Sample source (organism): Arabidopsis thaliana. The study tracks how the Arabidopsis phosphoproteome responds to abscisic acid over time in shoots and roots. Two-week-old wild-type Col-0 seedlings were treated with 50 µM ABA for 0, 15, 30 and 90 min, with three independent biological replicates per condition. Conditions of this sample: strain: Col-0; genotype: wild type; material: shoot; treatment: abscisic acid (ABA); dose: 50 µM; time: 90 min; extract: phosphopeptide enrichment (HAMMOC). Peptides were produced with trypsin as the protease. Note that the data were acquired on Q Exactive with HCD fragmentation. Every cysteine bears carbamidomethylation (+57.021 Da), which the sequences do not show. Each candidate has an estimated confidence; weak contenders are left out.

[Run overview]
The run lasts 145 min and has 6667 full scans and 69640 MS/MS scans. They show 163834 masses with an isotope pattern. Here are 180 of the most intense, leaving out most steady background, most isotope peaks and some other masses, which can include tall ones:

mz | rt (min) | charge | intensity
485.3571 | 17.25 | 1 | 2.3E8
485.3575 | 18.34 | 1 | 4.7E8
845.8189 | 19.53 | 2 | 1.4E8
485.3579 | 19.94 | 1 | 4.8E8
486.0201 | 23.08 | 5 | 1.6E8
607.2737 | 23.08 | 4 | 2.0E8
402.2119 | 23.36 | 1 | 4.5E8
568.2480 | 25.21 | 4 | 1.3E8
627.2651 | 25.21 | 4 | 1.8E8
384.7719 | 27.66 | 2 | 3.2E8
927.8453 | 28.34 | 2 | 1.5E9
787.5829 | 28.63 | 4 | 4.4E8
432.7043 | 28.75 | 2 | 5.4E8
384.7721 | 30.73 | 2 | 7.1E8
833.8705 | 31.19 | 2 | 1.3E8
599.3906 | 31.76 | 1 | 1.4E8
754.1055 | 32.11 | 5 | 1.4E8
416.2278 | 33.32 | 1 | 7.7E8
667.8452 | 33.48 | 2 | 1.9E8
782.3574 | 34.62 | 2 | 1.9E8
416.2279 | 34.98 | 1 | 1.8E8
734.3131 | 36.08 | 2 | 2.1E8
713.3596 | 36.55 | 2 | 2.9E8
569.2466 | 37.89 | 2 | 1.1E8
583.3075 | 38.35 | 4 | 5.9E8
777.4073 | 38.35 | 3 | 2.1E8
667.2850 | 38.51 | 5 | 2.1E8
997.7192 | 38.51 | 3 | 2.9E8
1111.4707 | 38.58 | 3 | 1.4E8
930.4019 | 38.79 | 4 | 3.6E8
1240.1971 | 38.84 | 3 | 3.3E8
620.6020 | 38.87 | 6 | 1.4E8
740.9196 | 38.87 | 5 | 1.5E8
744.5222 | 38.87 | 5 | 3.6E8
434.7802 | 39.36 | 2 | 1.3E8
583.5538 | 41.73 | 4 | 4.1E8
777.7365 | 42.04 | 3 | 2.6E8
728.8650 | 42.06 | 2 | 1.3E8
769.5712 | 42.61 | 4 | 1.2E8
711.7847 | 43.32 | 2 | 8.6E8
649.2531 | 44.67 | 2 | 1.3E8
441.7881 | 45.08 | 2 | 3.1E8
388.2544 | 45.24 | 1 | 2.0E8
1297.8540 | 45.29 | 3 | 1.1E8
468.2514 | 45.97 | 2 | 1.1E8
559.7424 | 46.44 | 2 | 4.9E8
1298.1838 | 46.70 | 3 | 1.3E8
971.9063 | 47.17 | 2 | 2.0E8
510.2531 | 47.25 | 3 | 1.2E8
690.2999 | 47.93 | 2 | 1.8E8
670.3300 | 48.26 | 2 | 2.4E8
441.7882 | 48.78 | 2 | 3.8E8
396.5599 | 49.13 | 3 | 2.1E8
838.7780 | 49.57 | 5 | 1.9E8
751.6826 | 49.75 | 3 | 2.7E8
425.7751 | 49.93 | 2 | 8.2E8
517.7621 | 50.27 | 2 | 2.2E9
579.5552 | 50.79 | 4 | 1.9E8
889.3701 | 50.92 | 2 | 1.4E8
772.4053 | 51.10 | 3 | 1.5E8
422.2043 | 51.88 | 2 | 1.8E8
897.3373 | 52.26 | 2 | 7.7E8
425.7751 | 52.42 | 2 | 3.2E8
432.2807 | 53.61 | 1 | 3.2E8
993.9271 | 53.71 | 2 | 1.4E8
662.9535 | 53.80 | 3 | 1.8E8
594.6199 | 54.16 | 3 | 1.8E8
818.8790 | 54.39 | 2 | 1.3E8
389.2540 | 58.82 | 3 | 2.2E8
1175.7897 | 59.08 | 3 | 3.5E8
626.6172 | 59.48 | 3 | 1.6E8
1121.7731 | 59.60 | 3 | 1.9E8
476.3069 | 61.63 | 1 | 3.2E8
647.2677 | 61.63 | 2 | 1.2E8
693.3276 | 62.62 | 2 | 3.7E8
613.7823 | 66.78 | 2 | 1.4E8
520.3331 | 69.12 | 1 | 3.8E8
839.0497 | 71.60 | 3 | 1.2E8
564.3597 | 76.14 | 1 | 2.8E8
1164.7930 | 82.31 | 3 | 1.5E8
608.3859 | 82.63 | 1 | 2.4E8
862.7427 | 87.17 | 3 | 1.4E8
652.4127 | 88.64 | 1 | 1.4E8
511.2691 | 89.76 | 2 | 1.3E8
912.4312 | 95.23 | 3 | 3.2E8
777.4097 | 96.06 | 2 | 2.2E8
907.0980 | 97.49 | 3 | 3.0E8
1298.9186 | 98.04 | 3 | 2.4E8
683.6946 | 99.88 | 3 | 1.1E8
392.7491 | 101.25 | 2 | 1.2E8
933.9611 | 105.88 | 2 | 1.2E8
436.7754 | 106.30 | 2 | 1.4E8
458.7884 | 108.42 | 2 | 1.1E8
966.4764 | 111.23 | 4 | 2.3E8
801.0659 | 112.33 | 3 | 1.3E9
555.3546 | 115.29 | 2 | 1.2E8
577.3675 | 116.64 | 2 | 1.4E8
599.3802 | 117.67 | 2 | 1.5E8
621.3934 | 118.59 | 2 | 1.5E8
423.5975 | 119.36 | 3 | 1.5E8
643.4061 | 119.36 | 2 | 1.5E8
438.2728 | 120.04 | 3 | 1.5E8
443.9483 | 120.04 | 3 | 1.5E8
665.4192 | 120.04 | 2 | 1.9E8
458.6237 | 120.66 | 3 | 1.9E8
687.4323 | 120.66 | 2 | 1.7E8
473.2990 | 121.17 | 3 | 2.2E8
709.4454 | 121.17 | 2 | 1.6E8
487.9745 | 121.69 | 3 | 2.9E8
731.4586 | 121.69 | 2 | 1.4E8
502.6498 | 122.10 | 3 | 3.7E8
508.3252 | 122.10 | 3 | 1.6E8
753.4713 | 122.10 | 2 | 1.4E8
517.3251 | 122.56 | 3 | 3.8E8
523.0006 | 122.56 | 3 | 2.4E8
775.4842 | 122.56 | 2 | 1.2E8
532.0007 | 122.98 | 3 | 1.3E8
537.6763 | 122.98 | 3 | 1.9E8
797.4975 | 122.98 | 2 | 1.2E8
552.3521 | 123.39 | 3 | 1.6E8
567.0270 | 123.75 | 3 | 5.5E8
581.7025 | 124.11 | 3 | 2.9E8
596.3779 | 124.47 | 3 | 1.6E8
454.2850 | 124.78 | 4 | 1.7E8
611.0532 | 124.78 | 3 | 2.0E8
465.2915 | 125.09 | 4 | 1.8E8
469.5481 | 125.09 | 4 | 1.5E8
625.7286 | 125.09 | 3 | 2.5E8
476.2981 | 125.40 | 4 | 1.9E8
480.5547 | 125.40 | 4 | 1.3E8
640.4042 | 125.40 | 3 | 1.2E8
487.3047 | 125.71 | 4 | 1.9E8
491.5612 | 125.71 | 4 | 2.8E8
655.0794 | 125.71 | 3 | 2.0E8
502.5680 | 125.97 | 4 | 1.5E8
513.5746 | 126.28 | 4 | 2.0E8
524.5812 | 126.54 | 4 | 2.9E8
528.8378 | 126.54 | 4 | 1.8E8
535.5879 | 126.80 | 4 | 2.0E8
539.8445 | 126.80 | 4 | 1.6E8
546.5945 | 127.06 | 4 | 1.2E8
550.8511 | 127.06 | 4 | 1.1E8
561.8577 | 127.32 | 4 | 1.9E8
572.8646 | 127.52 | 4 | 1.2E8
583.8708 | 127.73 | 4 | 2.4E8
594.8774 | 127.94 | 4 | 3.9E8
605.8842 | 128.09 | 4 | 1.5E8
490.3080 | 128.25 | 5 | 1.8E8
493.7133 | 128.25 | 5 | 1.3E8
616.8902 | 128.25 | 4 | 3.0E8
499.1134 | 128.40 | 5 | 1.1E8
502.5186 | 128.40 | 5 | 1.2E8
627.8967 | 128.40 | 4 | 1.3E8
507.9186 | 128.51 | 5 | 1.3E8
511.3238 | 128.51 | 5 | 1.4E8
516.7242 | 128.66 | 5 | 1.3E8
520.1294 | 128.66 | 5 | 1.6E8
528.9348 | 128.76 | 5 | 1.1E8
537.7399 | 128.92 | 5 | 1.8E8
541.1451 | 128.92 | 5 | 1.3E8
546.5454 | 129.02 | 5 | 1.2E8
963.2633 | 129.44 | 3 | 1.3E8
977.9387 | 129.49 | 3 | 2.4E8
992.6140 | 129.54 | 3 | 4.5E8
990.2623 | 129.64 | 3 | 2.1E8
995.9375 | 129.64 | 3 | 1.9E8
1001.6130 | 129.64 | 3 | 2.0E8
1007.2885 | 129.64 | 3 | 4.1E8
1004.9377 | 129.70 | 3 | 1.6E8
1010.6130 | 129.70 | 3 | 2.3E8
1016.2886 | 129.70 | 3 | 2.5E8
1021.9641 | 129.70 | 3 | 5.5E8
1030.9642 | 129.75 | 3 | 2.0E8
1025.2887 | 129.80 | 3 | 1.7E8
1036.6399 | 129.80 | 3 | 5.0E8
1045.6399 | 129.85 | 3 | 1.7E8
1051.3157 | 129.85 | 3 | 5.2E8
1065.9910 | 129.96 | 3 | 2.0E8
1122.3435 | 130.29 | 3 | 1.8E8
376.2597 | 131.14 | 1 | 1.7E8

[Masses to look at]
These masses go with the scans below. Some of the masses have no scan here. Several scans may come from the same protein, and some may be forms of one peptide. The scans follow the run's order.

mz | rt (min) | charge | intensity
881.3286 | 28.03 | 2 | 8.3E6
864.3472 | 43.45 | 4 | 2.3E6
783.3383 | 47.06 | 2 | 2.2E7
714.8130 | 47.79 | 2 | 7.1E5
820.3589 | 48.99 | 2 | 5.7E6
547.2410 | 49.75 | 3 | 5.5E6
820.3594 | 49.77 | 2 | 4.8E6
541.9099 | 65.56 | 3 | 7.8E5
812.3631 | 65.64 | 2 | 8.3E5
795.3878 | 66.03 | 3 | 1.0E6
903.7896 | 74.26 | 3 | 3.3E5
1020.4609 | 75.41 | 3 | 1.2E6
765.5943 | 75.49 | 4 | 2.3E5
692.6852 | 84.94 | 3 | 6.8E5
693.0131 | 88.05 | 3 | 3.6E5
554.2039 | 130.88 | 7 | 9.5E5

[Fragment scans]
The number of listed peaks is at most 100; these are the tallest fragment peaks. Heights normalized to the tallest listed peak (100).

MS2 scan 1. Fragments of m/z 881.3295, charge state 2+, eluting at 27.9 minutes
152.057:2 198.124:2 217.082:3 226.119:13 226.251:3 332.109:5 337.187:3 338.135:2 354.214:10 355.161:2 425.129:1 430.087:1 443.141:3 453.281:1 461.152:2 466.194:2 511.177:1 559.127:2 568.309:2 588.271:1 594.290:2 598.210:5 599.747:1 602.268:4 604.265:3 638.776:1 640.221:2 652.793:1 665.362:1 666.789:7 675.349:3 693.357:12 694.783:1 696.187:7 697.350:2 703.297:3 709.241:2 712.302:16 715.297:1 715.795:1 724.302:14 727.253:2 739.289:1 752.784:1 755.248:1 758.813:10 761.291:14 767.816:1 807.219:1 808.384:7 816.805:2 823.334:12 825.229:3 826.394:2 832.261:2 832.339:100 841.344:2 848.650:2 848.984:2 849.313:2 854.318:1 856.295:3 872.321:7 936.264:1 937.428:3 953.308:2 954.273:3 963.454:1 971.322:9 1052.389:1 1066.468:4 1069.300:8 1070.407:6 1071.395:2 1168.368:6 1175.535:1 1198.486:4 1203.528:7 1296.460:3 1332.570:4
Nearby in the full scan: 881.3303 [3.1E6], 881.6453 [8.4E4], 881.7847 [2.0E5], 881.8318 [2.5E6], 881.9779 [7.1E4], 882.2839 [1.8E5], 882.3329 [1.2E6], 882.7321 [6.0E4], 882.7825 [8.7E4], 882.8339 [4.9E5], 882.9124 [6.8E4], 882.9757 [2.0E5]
Labelled peaks:
430.09,y3
559.13,y4
696.19,y5
825.23,y6
954.27,y7
1069.30,y8
1168.37,y9
1296.46,y10
761.29,y12²⁺
338.14,b3
466.19,b4
594.29,b5
693.36,b6
808.38,b7
937.43,b8
1066.47,b9
1203.53,b10
602.27,b10²⁺
1332.57,b11
666.79,b11²⁺
724.30,b12²⁺
217.08,y2-H3PO4
332.11,y3-H3PO4
461.15,y4-H3PO4
598.21,y5-H3PO4
727.25,y6-H3PO4
807.22,y6-H2O
856.30,y7-H3PO4
936.26,y7-H2O
971.32,y8-H3PO4
1198.49,y10-H3PO4
599.75,y10-H3PO4²⁺
640.22,y10-NH3²⁺
712.30,y12-H3PO4²⁺
752.78,y12-NH3²⁺
816.81,y13-H2O²⁺
675.35,b6-H2O
715.30,b12-H2O²⁺
715.80,b12-NH3²⁺
758.81,b13-H3PO4²⁺
665.36,a6
1175.54,a10
832.34,precursor-H3PO4²⁺
872.32,precursor-H2O²⁺
198.12,int. PQ-CO
226.12,int. PQ
354.21,int. PQK
355.16,int. EPQ
453.28,int. PQKV
511.18,int. DEEH
568.31,int. PQKVD
697.35,int. PQKVDE
Peptide matches:
1. (pyro)-QEPQKVDEEHEDS(ph)E (confidence 99%)
Protein: F16G16.2 protein (F16G16.2, Q9SS57)

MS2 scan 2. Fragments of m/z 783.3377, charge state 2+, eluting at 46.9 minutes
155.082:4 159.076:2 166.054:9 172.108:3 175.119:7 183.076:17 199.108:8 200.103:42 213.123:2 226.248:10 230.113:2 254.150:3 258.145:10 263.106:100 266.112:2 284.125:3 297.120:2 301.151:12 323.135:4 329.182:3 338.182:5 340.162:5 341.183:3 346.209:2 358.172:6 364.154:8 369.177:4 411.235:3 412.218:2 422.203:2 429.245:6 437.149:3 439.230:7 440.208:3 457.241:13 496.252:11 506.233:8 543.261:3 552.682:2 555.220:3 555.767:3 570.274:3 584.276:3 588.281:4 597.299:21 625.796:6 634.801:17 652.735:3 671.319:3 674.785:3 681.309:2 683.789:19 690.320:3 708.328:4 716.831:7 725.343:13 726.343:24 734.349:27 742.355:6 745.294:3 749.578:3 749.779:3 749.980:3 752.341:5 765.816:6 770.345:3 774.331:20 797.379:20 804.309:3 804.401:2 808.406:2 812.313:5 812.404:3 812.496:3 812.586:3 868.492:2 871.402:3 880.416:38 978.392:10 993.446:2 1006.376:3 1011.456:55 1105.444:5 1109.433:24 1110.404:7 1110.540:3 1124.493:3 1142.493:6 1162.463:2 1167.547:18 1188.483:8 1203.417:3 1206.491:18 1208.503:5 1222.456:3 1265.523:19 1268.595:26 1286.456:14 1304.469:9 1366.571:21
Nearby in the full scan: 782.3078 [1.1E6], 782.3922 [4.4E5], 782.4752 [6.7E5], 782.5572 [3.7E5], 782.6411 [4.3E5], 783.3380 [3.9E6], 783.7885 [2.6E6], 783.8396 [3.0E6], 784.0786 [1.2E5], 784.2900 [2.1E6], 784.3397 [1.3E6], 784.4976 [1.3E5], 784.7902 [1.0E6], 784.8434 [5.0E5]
Labelled peaks:
175.12,y1
338.18,y2
439.23,y3
496.25,y4
597.30,y5
726.34,y6
797.38,y7
978.39,y8
1109.43,y9
555.22,y9²⁺
1208.50,y10
1265.52,y11
1366.57,y12
683.79,y12²⁺
200.10,b2
301.15,b3
358.17,b4
457.24,b5
588.28,b6
422.20,y3-NH3
708.33,y6-H2O
880.42,y8-H3PO4
1011.46,y9-H3PO4
506.23,y9-H3PO4²⁺
555.77,y10-H3PO4²⁺
1167.55,y11-H3PO4
584.28,y11-H3PO4²⁺
1268.60,y12-H3PO4
634.80,y12-H3PO4²⁺
674.79,y12-H2O²⁺
183.08,b2-NH3
284.13,b3-NH3
340.16,b4-H2O
570.27,b6-H2O
671.32,b7-H3PO4
742.36,b8-H3PO4
871.40,b9-H3PO4
172.11,a2
429.25,a5
734.35,precursor-H3PO4²⁺
774.33,precursor-H2O²⁺
159.08,int. TG
230.11,int. QT
258.15,int. TGV
Peptide matches:
1. AQTGVMT(ph)AETGTYR (confidence 99%)
Protein: Serine/threonine-protein kinase STY46 (STY46, F4JTP5)

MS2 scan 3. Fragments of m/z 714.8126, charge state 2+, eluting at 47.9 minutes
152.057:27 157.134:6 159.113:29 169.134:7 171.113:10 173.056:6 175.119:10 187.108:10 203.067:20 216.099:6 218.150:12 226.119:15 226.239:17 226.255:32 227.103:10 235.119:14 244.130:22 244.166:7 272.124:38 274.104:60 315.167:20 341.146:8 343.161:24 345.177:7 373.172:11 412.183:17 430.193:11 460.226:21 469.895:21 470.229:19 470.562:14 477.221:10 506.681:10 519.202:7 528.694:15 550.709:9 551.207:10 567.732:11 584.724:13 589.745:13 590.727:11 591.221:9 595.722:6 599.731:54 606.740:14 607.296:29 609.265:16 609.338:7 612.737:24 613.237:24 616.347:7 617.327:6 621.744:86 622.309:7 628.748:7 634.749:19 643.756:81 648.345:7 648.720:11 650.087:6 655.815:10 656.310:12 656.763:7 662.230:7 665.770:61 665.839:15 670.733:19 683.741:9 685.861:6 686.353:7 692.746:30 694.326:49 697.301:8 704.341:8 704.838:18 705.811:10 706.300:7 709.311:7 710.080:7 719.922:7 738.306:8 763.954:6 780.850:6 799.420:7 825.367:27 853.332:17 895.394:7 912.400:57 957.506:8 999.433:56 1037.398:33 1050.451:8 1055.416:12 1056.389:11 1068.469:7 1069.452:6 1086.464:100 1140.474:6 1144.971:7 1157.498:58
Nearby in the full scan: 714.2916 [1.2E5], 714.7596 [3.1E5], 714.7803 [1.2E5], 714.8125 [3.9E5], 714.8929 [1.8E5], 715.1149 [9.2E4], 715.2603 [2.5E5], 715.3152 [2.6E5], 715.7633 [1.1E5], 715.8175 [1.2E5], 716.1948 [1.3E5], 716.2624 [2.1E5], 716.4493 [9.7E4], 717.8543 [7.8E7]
Labelled peaks:
175.12,y1
460.23,y4
607.30,y5
694.33,y6
825.37,y7
912.40,y8
999.43,y9
1086.46,y10
1157.50,y11
173.06,b2
272.12,b3
343.16,b4
430.19,b5
412.18,b5-H2O
244.13,a3
315.17,a4
705.81,precursor-H2O²⁺
706.30,precursor-NH3²⁺
345.18,int. VASS
Peptide matches:
1. N(deam)GVASSSMSFGNNR (confidence 98%)
Protein: Transcription factor bHLH129 (BHLH129, Q9ZW81)

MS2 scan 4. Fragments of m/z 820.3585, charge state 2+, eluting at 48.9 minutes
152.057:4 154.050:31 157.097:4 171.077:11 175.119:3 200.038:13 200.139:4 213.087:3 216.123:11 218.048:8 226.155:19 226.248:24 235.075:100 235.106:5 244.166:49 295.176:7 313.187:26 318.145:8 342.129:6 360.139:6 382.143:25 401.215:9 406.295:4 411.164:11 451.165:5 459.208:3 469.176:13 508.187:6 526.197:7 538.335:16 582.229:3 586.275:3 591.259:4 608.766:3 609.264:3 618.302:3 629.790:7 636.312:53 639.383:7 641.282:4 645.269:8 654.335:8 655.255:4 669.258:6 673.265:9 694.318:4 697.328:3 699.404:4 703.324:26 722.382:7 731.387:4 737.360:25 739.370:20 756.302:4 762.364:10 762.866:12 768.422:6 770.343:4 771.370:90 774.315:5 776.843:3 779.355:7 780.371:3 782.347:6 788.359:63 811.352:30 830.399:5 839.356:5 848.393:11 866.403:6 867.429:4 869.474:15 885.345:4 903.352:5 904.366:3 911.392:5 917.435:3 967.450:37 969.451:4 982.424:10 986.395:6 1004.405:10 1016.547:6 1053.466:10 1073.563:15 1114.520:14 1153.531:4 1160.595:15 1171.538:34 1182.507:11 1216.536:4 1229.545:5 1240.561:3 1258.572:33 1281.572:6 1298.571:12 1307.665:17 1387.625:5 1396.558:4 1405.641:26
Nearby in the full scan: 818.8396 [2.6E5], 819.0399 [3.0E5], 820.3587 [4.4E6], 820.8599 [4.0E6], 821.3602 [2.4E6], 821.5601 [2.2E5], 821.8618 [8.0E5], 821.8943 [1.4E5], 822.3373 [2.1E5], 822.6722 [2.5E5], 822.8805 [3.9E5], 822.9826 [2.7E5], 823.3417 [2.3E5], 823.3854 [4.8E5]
Labelled peaks:
244.17,y2
411.16,y3
636.31,y5
737.36,y6
866.40,y7
967.45,y8
1114.52,y9
1171.54,y10
586.28,y10²⁺
1258.57,y11
629.79,y11²⁺
1405.64,y12
703.32,y12²⁺
776.84,y13²⁺
235.08,b2
382.14,b3
469.18,b4
526.20,b5
673.27,b6
774.32,b7
903.35,b8
1004.41,b9
1229.55,b11
1396.56,b12
226.16,y2-H2O
313.19,y3-H3PO4
538.34,y5-H3PO4
618.30,y5-H2O
639.38,y6-H3PO4
768.42,y7-H3PO4
848.39,y7-H2O
869.47,y8-H3PO4
1016.55,y9-H3PO4
1073.56,y10-H3PO4
1153.53,y10-H2O
1160.60,y11-H3PO4
1240.56,y11-H2O
1307.67,y12-H3PO4
1387.63,y12-H2O
654.34,y12-H3PO4²⁺
694.32,y12-H2O²⁺
171.08,b2-CH4SO
318.15,b3-CH4SO
451.17,b4-H2O
508.19,b5-H2O
609.26,b6-CH4SO
655.26,b6-H2O
756.30,b7-H2O
839.36,b8-CH4SO
885.35,b8-H2O
986.40,b9-H2O
1298.57,b12-H3PO4
645.27,a6
771.37,precursor-H3PO4²⁺
788.36,precursor-CH4SO²⁺
811.35,precursor-H2O²⁺
235.11,int. FS
Peptide matches:
1. SM(ox)FSGFTETPKS(ph)PK (confidence 99%)
Protein: Mediator-associated protein 2 (At5g64680, F4KF27)

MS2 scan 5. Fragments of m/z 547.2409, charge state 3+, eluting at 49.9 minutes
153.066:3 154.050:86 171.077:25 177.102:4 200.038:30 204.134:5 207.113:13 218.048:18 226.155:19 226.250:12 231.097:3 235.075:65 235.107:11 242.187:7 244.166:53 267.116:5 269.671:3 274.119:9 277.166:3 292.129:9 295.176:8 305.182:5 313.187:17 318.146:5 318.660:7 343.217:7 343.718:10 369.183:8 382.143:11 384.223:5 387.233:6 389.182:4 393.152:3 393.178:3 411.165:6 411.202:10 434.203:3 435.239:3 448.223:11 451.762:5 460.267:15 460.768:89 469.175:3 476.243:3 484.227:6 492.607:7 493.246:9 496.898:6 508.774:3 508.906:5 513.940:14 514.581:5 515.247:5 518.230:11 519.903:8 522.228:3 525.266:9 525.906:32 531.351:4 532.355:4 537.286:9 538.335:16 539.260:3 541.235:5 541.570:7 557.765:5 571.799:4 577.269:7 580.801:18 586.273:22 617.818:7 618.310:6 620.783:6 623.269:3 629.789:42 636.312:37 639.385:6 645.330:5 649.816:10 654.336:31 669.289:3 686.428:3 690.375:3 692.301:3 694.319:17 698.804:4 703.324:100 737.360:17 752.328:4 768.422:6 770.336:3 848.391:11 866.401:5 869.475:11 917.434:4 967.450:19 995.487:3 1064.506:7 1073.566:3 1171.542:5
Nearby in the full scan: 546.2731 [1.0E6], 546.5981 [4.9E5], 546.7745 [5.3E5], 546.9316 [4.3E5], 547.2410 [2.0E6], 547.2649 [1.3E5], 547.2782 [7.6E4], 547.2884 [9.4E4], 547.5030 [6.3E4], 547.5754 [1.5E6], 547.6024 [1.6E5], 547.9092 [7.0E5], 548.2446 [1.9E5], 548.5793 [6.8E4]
Same neutral mass as scan 4, in a different charge state. Shared peaks include that scan's y5, y6, y7, y8, y10, y10²⁺, y11²⁺ and y12²⁺.
Labelled peaks:
244.17,y2
411.17,y3
539.26,y4
636.31,y5
318.66,y5²⁺
737.36,y6
369.18,y6²⁺
866.40,y7
967.45,y8
484.23,y8²⁺
557.77,y9²⁺
1171.54,y10
586.27,y10²⁺
629.79,y11²⁺
703.32,y12²⁺
518.23,y13³⁺
235.08,b2
382.14,b3
469.18,b4
226.16,y2-H2O
313.19,y3-H3PO4
393.15,y3-H2O
522.23,y4-NH3
538.34,y5-H3PO4
269.67,y5-H3PO4²⁺
639.39,y6-H3PO4
768.42,y7-H3PO4
848.39,y7-H2O
869.48,y8-H3PO4
435.24,y8-H3PO4²⁺
508.77,y9-H3PO4²⁺
1073.57,y10-H3PO4
537.29,y10-H3PO4²⁺
577.27,y10-H2O²⁺
580.80,y11-H3PO4²⁺
620.78,y11-H2O²⁺
654.34,y12-H3PO4²⁺
694.32,y12-H2O²⁺
171.08,b2-CH4SO
318.15,b3-CH4SO
514.58,precursor-H3PO4³⁺
525.91,precursor-CH4SO³⁺
541.24,precursor-H2O³⁺
541.57,precursor-NH3³⁺
207.11,int. FS-CO
231.10,int. TE
235.11,int. FS
274.12,int. FSG-H2O
292.13,int. FSG
393.18,int. SGFT
Peptide matches:
1. SM(ox)FSGFTETPKS(ph)PK (confidence 99%)
Protein: Mediator-associated protein 2 (At5g64680, F4KF27)

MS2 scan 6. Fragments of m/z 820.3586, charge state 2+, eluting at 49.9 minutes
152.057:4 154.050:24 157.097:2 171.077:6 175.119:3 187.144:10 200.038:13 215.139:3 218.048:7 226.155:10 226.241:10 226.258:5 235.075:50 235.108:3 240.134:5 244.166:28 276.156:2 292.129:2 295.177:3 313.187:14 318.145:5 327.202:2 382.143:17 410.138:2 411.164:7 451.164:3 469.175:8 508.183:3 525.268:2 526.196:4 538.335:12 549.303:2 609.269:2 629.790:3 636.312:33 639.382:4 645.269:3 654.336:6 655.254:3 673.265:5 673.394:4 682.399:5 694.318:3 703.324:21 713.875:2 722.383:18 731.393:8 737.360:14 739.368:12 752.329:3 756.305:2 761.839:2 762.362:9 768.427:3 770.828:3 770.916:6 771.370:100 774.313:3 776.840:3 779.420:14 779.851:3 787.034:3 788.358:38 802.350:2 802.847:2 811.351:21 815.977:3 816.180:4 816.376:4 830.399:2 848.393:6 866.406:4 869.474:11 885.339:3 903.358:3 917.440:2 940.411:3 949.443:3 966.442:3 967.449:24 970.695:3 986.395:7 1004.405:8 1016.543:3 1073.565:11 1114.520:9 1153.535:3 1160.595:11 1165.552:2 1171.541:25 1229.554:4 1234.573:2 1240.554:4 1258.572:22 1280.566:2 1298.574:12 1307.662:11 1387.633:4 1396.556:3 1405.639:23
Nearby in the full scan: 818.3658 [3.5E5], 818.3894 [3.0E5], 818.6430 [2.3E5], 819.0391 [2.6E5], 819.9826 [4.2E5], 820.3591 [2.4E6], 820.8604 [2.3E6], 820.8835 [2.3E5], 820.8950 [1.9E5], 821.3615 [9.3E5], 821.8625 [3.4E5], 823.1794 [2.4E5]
Same precursor as scan 4. Recurring here: scan 4's y8, y9, y10, y11, y11²⁺, y12, y12²⁺ and y13²⁺.
Labelled peaks:
244.17,y2
411.16,y3
636.31,y5
737.36,y6
866.41,y7
967.45,y8
1114.52,y9
1171.54,y10
1258.57,y11
629.79,y11²⁺
1405.64,y12
703.32,y12²⁺
776.84,y13²⁺
235.08,b2
382.14,b3
469.18,b4
526.20,b5
673.27,b6
774.31,b7
903.36,b8
1004.41,b9
1229.55,b11
1396.56,b12
226.16,y2-H2O
313.19,y3-H3PO4
538.34,y5-H3PO4
639.38,y6-H3PO4
768.43,y7-H3PO4
848.39,y7-H2O
869.47,y8-H3PO4
949.44,y8-H2O
1016.54,y9-H3PO4
1073.57,y10-H3PO4
1153.54,y10-H2O
1160.60,y11-H3PO4
1240.55,y11-H2O
1307.66,y12-H3PO4
1387.63,y12-H2O
654.34,y12-H3PO4²⁺
694.32,y12-H2O²⁺
171.08,b2-CH4SO
318.15,b3-CH4SO
451.16,b4-H2O
508.18,b5-H2O
609.27,b6-CH4SO
655.25,b6-H2O
756.31,b7-H2O
885.34,b8-H2O
940.41,b9-CH4SO
986.40,b9-H2O
1165.55,b11-CH4SO
1298.57,b12-H3PO4
645.27,a6
771.37,precursor-H3PO4²⁺
788.36,precursor-CH4SO²⁺
811.35,precursor-H2O²⁺
235.11,int. FS
292.13,int. FSG
327.20,int. TPK
Peptide matches:
1. SM(ox)FSGFTETPKS(ph)PK (confidence 99%)
Protein: Mediator-associated protein 2 (At5g64680, F4KF27)

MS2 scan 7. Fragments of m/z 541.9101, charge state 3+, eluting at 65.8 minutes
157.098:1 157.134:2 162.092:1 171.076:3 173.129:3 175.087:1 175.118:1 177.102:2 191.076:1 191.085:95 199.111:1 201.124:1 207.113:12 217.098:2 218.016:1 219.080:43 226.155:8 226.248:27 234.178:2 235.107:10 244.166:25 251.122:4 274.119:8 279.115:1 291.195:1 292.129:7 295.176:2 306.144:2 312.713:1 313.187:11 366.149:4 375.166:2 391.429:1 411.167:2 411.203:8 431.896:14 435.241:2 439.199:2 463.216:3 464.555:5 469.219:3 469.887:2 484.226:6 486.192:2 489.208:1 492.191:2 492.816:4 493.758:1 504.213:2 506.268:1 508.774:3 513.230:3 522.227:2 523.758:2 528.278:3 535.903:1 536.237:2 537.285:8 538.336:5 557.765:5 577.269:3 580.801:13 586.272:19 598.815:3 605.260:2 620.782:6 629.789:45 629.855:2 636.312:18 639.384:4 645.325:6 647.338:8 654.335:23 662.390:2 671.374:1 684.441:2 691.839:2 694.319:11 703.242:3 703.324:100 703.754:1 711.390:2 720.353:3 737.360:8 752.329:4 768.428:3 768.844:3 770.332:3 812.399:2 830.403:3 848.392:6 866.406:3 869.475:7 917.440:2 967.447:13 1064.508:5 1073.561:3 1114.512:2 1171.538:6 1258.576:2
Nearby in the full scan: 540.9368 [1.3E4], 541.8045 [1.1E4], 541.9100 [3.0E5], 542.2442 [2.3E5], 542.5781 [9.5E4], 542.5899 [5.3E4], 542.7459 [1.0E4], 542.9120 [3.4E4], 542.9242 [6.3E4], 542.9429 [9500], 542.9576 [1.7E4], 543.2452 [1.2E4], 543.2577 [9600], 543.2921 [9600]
Against scan 5, this peptide measures about 15.99 Da lighter. The peaks in common include scan 5's y7, y8, y8²⁺, y9²⁺, y10, y10²⁺, y11²⁺ and y12²⁺. Shifted by that mass: scan 5's b2 to 219.08, b3 to 366.15.
Labelled peaks:
244.17,y2
411.17,y3
636.31,y5
737.36,y6
866.41,y7
967.45,y8
484.23,y8²⁺
1114.51,y9
557.77,y9²⁺
1171.54,y10
586.27,y10²⁺
1258.58,y11
629.79,y11²⁺
703.32,y12²⁺
469.22,y12³⁺
768.84,y13²⁺
219.08,b2
366.15,b3
226.16,y2-H2O
313.19,y3-H3PO4
157.10,y3-H3PO4²⁺
522.23,y4-NH3
538.34,y5-H3PO4
639.38,y6-H3PO4
768.43,y7-H3PO4
848.39,y7-H2O
869.48,y8-H3PO4
435.24,y8-H3PO4²⁺
508.77,y9-H3PO4²⁺
1073.56,y10-H3PO4
537.29,y10-H3PO4²⁺
577.27,y10-H2O²⁺
580.80,y11-H3PO4²⁺
620.78,y11-H2O²⁺
654.34,y12-H3PO4²⁺
694.32,y12-H2O²⁺
492.19,b5-H2O
191.09,a2
535.90,precursor-H2O³⁺
536.24,precursor-NH3³⁺
207.11,int. FS-CO
217.10,int. FS-H2O
235.11,int. FS
251.12,int. MF-CO
274.12,int. FSG-H2O
279.12,int. MF
292.13,int. FSG
306.14,int. GFT
439.20,int. FSGF
Peptide matches:
1. SMFSGFTETPKS(ph)PK (confidence 99%)
Protein: Mediator-associated protein 2 (At5g64680, F4KF27)

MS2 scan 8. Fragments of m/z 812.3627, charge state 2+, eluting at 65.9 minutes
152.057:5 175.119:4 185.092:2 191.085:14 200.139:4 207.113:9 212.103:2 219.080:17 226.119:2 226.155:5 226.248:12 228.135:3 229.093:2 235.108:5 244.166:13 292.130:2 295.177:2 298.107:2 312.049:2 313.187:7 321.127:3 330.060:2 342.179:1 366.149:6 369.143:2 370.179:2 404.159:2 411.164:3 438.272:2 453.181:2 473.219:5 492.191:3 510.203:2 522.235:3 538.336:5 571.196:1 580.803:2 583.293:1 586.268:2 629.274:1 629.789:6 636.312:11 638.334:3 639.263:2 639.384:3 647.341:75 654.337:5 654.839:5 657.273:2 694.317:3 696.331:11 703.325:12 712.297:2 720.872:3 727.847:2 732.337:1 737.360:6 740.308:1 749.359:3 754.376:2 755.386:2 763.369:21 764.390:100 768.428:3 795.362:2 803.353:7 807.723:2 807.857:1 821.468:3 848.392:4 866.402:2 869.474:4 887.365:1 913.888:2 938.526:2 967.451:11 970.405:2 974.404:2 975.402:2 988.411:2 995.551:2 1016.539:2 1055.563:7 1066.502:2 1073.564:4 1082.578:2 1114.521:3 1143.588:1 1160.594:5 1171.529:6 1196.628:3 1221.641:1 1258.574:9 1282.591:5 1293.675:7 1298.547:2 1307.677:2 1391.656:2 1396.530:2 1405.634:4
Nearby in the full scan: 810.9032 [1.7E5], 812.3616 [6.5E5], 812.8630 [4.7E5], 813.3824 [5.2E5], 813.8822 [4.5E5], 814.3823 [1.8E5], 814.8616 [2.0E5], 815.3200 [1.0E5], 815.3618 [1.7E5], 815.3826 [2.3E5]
Same neutral mass as scan 7, in a different charge state and at about the same time. Shared peaks include that scan's y6, y7, y8, y9, y10²⁺, y11, y11²⁺ and y12²⁺.
Labelled peaks:
244.17,y2
411.16,y3
636.31,y5
737.36,y6
866.40,y7
967.45,y8
1114.52,y9
586.27,y10²⁺
1258.57,y11
629.79,y11²⁺
1405.63,y12
703.33,y12²⁺
219.08,b2
366.15,b3
453.18,b4
510.20,b5
657.27,b6
887.37,b8
988.41,b9
226.16,y2-H2O
313.19,y3-H3PO4
522.24,y4-NH3
538.34,y5-H3PO4
639.38,y6-H3PO4
768.43,y7-H3PO4
848.39,y7-H2O
869.47,y8-H3PO4
1016.54,y9-H3PO4
1073.56,y10-H3PO4
1160.59,y11-H3PO4
580.80,y11-H3PO4²⁺
654.34,y12-H3PO4²⁺
694.32,y12-H2O²⁺
492.19,b5-H2O
639.26,b6-H2O
740.31,b7-H2O
970.41,b9-H2O
191.09,a2
629.27,a6
763.37,precursor-H3PO4²⁺
803.35,precursor-H2O²⁺
292.13,int. FSG
654.84,y12-H3PO4²⁺ iso1
Peptide matches:
1. SMFSGFTETPKS(ph)PK (confidence 99%)
Protein: Mediator-associated protein 2 (At5g64680, F4KF27)

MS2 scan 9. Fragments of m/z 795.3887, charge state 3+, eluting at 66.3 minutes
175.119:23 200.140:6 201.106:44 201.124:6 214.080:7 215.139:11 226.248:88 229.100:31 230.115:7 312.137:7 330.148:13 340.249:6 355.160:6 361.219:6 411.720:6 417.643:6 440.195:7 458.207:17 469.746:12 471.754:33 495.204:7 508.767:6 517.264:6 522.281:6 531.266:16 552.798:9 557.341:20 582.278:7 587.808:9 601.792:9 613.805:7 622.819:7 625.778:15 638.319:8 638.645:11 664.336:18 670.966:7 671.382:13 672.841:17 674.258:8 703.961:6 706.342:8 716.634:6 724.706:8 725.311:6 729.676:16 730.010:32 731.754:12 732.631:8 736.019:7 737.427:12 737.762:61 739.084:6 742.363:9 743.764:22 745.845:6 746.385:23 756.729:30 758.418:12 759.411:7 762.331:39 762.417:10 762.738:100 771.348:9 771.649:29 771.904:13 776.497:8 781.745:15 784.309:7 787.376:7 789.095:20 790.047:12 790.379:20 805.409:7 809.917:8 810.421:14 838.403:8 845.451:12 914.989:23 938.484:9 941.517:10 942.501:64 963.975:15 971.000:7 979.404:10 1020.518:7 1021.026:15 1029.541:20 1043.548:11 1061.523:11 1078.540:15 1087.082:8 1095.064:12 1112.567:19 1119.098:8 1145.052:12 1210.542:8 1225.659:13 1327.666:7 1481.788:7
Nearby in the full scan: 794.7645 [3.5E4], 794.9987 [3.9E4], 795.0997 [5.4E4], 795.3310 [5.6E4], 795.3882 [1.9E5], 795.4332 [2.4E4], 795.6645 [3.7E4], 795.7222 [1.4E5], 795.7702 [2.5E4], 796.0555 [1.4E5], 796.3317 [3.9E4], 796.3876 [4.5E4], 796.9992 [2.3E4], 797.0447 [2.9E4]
Labelled peaks: -
Peptide matches: unknown

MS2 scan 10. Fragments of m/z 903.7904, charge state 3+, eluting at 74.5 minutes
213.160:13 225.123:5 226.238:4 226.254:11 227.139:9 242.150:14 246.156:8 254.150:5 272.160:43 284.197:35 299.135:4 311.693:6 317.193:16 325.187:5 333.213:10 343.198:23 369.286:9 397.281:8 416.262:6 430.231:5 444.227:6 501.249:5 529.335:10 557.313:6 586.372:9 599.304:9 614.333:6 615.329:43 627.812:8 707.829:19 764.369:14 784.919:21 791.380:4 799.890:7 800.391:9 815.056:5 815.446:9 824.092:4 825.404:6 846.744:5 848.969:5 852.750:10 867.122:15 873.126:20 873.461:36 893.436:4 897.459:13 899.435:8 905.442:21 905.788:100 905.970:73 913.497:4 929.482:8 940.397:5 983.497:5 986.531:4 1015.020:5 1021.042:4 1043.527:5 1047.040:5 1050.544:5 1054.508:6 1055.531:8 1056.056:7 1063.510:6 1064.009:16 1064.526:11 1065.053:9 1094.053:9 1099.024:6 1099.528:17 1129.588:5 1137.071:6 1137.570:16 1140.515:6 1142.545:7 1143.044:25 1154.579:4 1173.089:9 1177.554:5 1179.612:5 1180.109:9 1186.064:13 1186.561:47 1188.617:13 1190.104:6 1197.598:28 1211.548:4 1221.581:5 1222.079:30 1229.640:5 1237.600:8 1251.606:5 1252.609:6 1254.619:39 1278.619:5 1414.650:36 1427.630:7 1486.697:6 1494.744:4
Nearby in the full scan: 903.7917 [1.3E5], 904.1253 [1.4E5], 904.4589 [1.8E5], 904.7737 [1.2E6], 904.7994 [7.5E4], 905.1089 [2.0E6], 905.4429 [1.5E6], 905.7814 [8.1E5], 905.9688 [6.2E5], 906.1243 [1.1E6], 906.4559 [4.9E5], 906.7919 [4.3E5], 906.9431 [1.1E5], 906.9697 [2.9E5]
Labelled peaks: -
Peptide matches: none found

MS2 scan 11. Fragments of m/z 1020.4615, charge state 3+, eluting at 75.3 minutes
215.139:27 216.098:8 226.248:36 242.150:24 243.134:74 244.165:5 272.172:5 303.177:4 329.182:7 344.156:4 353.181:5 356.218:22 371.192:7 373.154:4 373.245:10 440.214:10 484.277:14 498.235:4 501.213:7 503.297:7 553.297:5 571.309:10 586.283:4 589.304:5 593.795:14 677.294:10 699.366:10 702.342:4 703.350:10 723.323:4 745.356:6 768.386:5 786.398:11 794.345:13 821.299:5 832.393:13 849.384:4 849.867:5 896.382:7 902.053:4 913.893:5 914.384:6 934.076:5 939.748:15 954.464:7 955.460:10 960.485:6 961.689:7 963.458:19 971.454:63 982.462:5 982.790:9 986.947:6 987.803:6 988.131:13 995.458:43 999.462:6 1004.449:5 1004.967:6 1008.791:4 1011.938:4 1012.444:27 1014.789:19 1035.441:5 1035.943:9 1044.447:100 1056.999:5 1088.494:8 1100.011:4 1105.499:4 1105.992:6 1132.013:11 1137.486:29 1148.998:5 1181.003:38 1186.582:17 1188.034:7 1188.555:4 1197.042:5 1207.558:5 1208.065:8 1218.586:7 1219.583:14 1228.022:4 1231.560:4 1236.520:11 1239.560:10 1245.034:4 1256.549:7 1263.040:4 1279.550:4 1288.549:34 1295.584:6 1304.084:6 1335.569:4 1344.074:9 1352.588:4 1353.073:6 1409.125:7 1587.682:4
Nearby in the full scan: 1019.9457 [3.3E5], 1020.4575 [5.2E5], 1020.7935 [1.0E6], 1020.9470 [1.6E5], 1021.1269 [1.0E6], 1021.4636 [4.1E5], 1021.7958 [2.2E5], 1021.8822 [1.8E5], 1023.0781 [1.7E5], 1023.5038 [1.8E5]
Labelled peaks:
303.18,y3
589.30,y6
703.35,y7
832.39,y8
960.49,y9
1186.58,y11
593.80,y11²⁺
677.29,y12²⁺
1587.68,y14
794.35,y14²⁺
1044.45,y18²⁺
1137.49,y19²⁺
1181.00,y20²⁺
1245.03,y21²⁺
1288.55,y22²⁺
1352.59,y23²⁺
902.05,y23³⁺
1409.13,y24²⁺
939.75,y24³⁺
243.13,b2
356.22,b3
484.28,b4
571.31,b5
699.37,b6
786.40,b7
1335.57,y12-H2O
745.36,y14-H3PO4²⁺
849.87,y15-NH3²⁺
913.89,y16-NH3²⁺
995.46,y18-H3PO4²⁺
1012.44,y18-CH4SO²⁺
1035.44,y18-H2O²⁺
1035.94,y18-NH3²⁺
1088.49,y19-H3PO4²⁺
1132.01,y20-H3PO4²⁺
1149.00,y20-CH4SO²⁺
1236.52,y21-NH3²⁺
1239.56,y22-H3PO4²⁺
1256.55,y22-CH4SO²⁺
1279.55,y22-H2O²⁺
1344.07,y23-NH3²⁺
553.30,b5-H2O
768.39,b7-H2O
954.46,b8-H2O
955.46,b8-NH3
215.14,a2
987.80,precursor-H3PO4³⁺
1014.79,precursor-NH3³⁺
216.10,int. QS
242.15,int. LQ
329.18,int. LQS
344.16,int. QSQ
353.18,int. ELQ-H2O
371.19,int. ELQ
373.15,int. PM(ox)Q
501.21,int. PM(ox)QQ
988.13,precursor-H3PO4³⁺ iso1
Peptide matches:
1. IELQSQSWPM(ox)QQSFS(ph)PEKENGQTGAR (confidence 98%)
Protein: Serine/threonine-protein kinase STY46 (STY46, F4JTP5)

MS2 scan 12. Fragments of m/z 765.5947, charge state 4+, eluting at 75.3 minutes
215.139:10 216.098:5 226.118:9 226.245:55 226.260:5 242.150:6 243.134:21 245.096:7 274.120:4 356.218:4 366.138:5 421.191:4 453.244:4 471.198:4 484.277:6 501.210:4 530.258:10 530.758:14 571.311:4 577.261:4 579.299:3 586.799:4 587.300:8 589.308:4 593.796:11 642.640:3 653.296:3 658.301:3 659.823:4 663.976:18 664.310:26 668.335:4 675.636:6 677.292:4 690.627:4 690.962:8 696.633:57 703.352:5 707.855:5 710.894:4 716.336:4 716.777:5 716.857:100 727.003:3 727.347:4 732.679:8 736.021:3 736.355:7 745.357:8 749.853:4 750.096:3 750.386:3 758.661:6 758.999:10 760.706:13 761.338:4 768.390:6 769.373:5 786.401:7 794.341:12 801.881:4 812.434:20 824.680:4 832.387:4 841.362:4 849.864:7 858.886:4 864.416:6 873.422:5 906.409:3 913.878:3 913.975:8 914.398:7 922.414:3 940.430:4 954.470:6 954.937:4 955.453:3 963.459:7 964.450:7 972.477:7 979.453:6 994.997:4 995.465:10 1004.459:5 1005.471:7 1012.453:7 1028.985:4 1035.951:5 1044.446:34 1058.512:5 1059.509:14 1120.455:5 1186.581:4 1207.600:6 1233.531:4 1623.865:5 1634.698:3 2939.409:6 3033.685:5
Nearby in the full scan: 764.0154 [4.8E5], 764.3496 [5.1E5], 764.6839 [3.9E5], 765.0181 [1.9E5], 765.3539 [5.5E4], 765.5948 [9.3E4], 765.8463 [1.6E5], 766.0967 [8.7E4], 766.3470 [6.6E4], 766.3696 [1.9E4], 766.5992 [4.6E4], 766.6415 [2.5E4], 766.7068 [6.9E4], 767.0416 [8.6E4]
Same neutral mass as scan 11, in a different charge state and at about the same time. Shared peaks include scan 11's y6, y7, y8, y11, y11²⁺, y12²⁺, y14²⁺ and y18²⁺.
Labelled peaks:
589.31,y6
703.35,y7
832.39,y8
1186.58,y11
593.80,y11²⁺
677.29,y12²⁺
794.34,y14²⁺
1044.45,y18²⁺
696.63,y18³⁺
758.66,y19³⁺
243.13,b2
356.22,b3
484.28,b4
571.31,b5
786.40,b7
972.48,b8
745.36,y14-H3PO4²⁺
849.86,y15-NH3²⁺
873.42,y16-H3PO4²⁺
995.47,y18-H3PO4²⁺
1012.45,y18-CH4SO²⁺
768.39,b7-H2O
769.37,b7-NH3
954.47,b8-H2O
955.45,b8-NH3
215.14,a2
761.34,precursor-NH3⁴⁺
501.21,int. PM(ox)QQ
759.00,y19³⁺ iso1
Peptide matches:
1. IELQSQSWPM(ox)QQSFS(ph)PEKENGQTGAR (confidence 95%)
2. IELQSQSWPM(ox)QQS(ph)FSPEKENGQTGAR (confidence 5%)
Protein: Serine/threonine-protein kinase STY46 (STY46, F4JTP5)

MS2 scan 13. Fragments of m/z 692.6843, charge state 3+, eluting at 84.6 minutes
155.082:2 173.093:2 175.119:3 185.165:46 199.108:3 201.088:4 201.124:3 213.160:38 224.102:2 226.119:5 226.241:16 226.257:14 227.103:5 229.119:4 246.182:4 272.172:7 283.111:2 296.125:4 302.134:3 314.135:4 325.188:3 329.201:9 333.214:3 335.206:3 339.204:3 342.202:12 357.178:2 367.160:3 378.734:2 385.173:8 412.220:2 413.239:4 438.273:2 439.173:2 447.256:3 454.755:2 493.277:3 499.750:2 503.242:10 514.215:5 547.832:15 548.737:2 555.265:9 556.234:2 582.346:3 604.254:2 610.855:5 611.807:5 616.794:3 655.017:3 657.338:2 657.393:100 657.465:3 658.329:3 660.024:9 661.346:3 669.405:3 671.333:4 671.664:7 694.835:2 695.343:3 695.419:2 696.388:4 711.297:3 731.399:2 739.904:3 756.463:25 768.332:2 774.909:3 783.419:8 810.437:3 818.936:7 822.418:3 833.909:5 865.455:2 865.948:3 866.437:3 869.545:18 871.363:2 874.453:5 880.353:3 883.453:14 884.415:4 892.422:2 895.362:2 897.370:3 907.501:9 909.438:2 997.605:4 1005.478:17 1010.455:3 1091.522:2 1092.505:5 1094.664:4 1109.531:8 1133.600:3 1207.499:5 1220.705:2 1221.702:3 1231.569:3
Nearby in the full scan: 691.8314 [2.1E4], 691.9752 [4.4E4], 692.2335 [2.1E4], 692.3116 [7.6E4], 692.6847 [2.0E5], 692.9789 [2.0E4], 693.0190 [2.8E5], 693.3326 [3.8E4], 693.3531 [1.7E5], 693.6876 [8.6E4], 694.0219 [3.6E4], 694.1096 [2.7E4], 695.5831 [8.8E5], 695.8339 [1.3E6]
Labelled peaks:
246.18,y2
333.21,y3
447.26,y4
657.39,y6
329.20,y6²⁺
756.46,y7
378.73,y7²⁺
869.55,y8
997.61,y9
1094.66,y10
547.83,y10²⁺
213.16,b2
342.20,b3
413.24,b4
1207.50,b12
582.35,y11-H3PO4²⁺
1220.71,y12-H3PO4
610.86,y12-H3PO4²⁺
696.39,y14-H3PO4²⁺
739.90,y15-H3PO4²⁺
783.42,y16-H3PO4²⁺
818.94,y17-H3PO4²⁺
883.45,y18-H3PO4²⁺
884.42,b10-H3PO4
1109.53,b12-H3PO4
185.17,a2
660.02,precursor-H3PO4³⁺
173.09,int. EA-CO
201.09,int. EA
201.12,int. VE-CO
226.12,int. PQ
229.12,int. VE
325.19,int. PLN
339.20,int. PQL
412.22,int. PLNS
438.27,int. PQLV
1221.70,y12-H3PO4 iso1
Peptide matches:
1. IVEASSGNGS(ph)PQLVPLNSVK (confidence 98%)
Protein: hypothetical protein (AT9943_LOCUS10559, A0A7G2EJB3)

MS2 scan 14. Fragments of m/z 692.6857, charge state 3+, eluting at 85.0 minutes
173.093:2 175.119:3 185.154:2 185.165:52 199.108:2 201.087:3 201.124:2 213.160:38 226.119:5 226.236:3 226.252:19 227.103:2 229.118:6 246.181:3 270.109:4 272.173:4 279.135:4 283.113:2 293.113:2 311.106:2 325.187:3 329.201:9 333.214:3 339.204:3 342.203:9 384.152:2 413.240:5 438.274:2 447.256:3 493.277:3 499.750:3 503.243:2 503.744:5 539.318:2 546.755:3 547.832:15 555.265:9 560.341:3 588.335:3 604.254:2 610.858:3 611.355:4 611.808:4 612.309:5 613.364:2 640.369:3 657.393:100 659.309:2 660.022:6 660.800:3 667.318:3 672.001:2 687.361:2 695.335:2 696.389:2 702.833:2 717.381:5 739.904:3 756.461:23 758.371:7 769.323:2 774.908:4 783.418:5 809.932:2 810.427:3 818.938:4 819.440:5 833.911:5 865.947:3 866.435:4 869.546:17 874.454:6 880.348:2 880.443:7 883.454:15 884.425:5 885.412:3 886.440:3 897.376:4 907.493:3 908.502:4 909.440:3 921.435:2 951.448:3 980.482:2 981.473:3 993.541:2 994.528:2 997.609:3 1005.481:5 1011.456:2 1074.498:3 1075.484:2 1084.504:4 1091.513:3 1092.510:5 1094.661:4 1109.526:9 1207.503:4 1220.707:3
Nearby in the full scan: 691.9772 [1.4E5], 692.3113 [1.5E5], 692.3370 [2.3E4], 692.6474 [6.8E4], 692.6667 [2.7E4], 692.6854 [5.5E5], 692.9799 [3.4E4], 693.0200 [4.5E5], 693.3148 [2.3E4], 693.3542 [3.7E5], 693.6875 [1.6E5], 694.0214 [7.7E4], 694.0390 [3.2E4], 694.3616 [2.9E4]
The same precursor as scan 13 and at about the same time. The peaks in common include scan 13's y4, y6, y6²⁺, y7, y8, y9, y10 and y10²⁺.
Labelled peaks:
246.18,y2
333.21,y3
447.26,y4
560.34,y5
657.39,y6
329.20,y6²⁺
756.46,y7
869.55,y8
997.61,y9
1094.66,y10
547.83,y10²⁺
213.16,b2
342.20,b3
413.24,b4
758.37,b8
1207.50,b12
640.37,y6-NH3
539.32,y10-NH3²⁺
1220.71,y12-H3PO4
610.86,y12-H3PO4²⁺
696.39,y14-H3PO4²⁺
739.90,y15-H3PO4²⁺
783.42,y16-H3PO4²⁺
818.94,y17-H3PO4²⁺
883.45,y18-H3PO4²⁺
981.47,b11-H3PO4
1109.53,b12-H3PO4
185.17,a2
660.02,precursor-H3PO4³⁺
173.09,int. EA-CO
201.09,int. EA
201.12,int. VE-CO
226.12,int. PQ
229.12,int. VE
325.19,int. PLN
339.20,int. PQL
438.27,int. PQLV
611.36,y12-H3PO4²⁺ iso1
819.44,y17-H3PO4²⁺ iso1
Peptide matches:
1. IVEASSGNGS(ph)PQLVPLNSVK (confidence 99%)
Protein: hypothetical protein (AT9943_LOCUS10559, A0A7G2EJB3)
Apparently also in the isolation window: KDETGQVYYLYEIDGVGK (3+, m/z 693.01): y6 588.34, y7 717.38, y8 880.44, b8 921.44

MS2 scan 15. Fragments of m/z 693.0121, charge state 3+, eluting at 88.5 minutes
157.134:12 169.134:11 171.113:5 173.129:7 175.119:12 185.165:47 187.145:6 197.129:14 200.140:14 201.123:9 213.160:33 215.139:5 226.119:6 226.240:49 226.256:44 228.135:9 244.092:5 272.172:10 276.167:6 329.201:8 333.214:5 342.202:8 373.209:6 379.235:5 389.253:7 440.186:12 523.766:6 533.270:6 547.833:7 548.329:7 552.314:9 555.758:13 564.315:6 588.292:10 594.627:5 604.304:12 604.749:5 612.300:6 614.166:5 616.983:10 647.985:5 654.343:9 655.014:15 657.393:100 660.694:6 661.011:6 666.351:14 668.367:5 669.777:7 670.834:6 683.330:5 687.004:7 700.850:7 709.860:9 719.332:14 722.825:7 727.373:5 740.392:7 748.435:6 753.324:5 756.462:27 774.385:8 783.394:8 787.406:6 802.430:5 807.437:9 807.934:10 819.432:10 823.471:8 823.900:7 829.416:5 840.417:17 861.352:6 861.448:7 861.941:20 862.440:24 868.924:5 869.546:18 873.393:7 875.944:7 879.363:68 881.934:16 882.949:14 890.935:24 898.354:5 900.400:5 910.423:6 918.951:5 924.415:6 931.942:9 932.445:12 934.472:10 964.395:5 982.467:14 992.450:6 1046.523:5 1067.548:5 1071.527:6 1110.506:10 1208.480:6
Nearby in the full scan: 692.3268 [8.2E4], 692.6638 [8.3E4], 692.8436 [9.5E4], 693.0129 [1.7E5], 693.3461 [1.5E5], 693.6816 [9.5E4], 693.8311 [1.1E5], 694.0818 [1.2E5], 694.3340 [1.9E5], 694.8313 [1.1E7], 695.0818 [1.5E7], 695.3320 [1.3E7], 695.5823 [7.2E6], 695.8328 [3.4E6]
Relative to scan 14, this peptide measures about 0.98 Da heavier. Shared peaks include that scan's b2, b3, y3, y6, y6²⁺, y7, y8 and y10²⁺. Shifted by that mass: that scan's b12 to 1208.48.
Labelled peaks:
333.21,y3
657.39,y6
329.20,y6²⁺
756.46,y7
869.55,y8
547.83,y10²⁺
982.47,y19²⁺
213.16,b2
342.20,b3
1208.48,b12
668.37,y13-H2O²⁺
740.39,y15-H2O²⁺
823.90,y16-H2O²⁺
819.43,y17-H3PO4²⁺
1110.51,b12-H3PO4
185.17,a2
687.00,precursor-H2O³⁺
Peptide matches:
1. IVEAS(ph)SGN(deam)GSPQLVPLNSVK (confidence 65%)
Protein: hypothetical protein (AT9943_LOCUS10559, A0A7G2EJB3), if the peptide is right

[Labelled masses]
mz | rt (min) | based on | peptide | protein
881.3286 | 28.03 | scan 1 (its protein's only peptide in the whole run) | (pyro)-QEPQKVDEEHEDS(ph)E | F16G16.2 (rests on one peptide)
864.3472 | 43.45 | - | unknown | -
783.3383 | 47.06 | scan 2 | AQTGVMT(ph)AETGTYR | STY46
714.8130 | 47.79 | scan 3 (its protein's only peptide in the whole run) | N(deam)GVASSSMSFGNNR | BHLH129 (rests on one peptide)
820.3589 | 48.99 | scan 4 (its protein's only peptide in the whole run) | SM(ox)FSGFTETPKS(ph)PK | At5g64680 (rests on one peptide)
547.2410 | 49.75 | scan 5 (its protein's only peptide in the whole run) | SM(ox)FSGFTETPKS(ph)PK | At5g64680 (rests on one peptide)
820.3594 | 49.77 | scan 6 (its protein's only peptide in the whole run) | SM(ox)FSGFTETPKS(ph)PK | At5g64680 (rests on one peptide)
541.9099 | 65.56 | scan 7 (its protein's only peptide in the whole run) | SMFSGFTETPKS(ph)PK | At5g64680 (rests on one peptide)
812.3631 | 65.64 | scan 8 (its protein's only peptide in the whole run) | SMFSGFTETPKS(ph)PK | At5g64680 (rests on one peptide)
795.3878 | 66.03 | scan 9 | unknown | -
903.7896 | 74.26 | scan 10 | unknown | -
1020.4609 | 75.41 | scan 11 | IELQSQSWPM(ox)QQSFS(ph)PEKENGQTGAR | STY46
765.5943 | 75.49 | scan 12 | IELQSQSWPM(ox)QQSFS(ph)PEKENGQTGAR (site uncertain) | STY46
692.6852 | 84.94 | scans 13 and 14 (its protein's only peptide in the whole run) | IVEASSGNGS(ph)PQLVPLNSVK | hypothetical protein (A0A7G2EJB3) (rests on one peptide)
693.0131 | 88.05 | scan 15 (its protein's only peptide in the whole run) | IVEAS(ph)SGN(deam)GSPQLVPLNSVK (uncertain) | hypothetical protein (A0A7G2EJB3), if the peptide is right (rests on one peptide)
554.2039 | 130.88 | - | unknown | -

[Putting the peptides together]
- Scans 2, 11 and 12: 2 peptides of Serine/threonine-protein kinase STY46 (STY46, F4JTP5). These scans cover residues 245-270 and 437-450 of its 575 residues.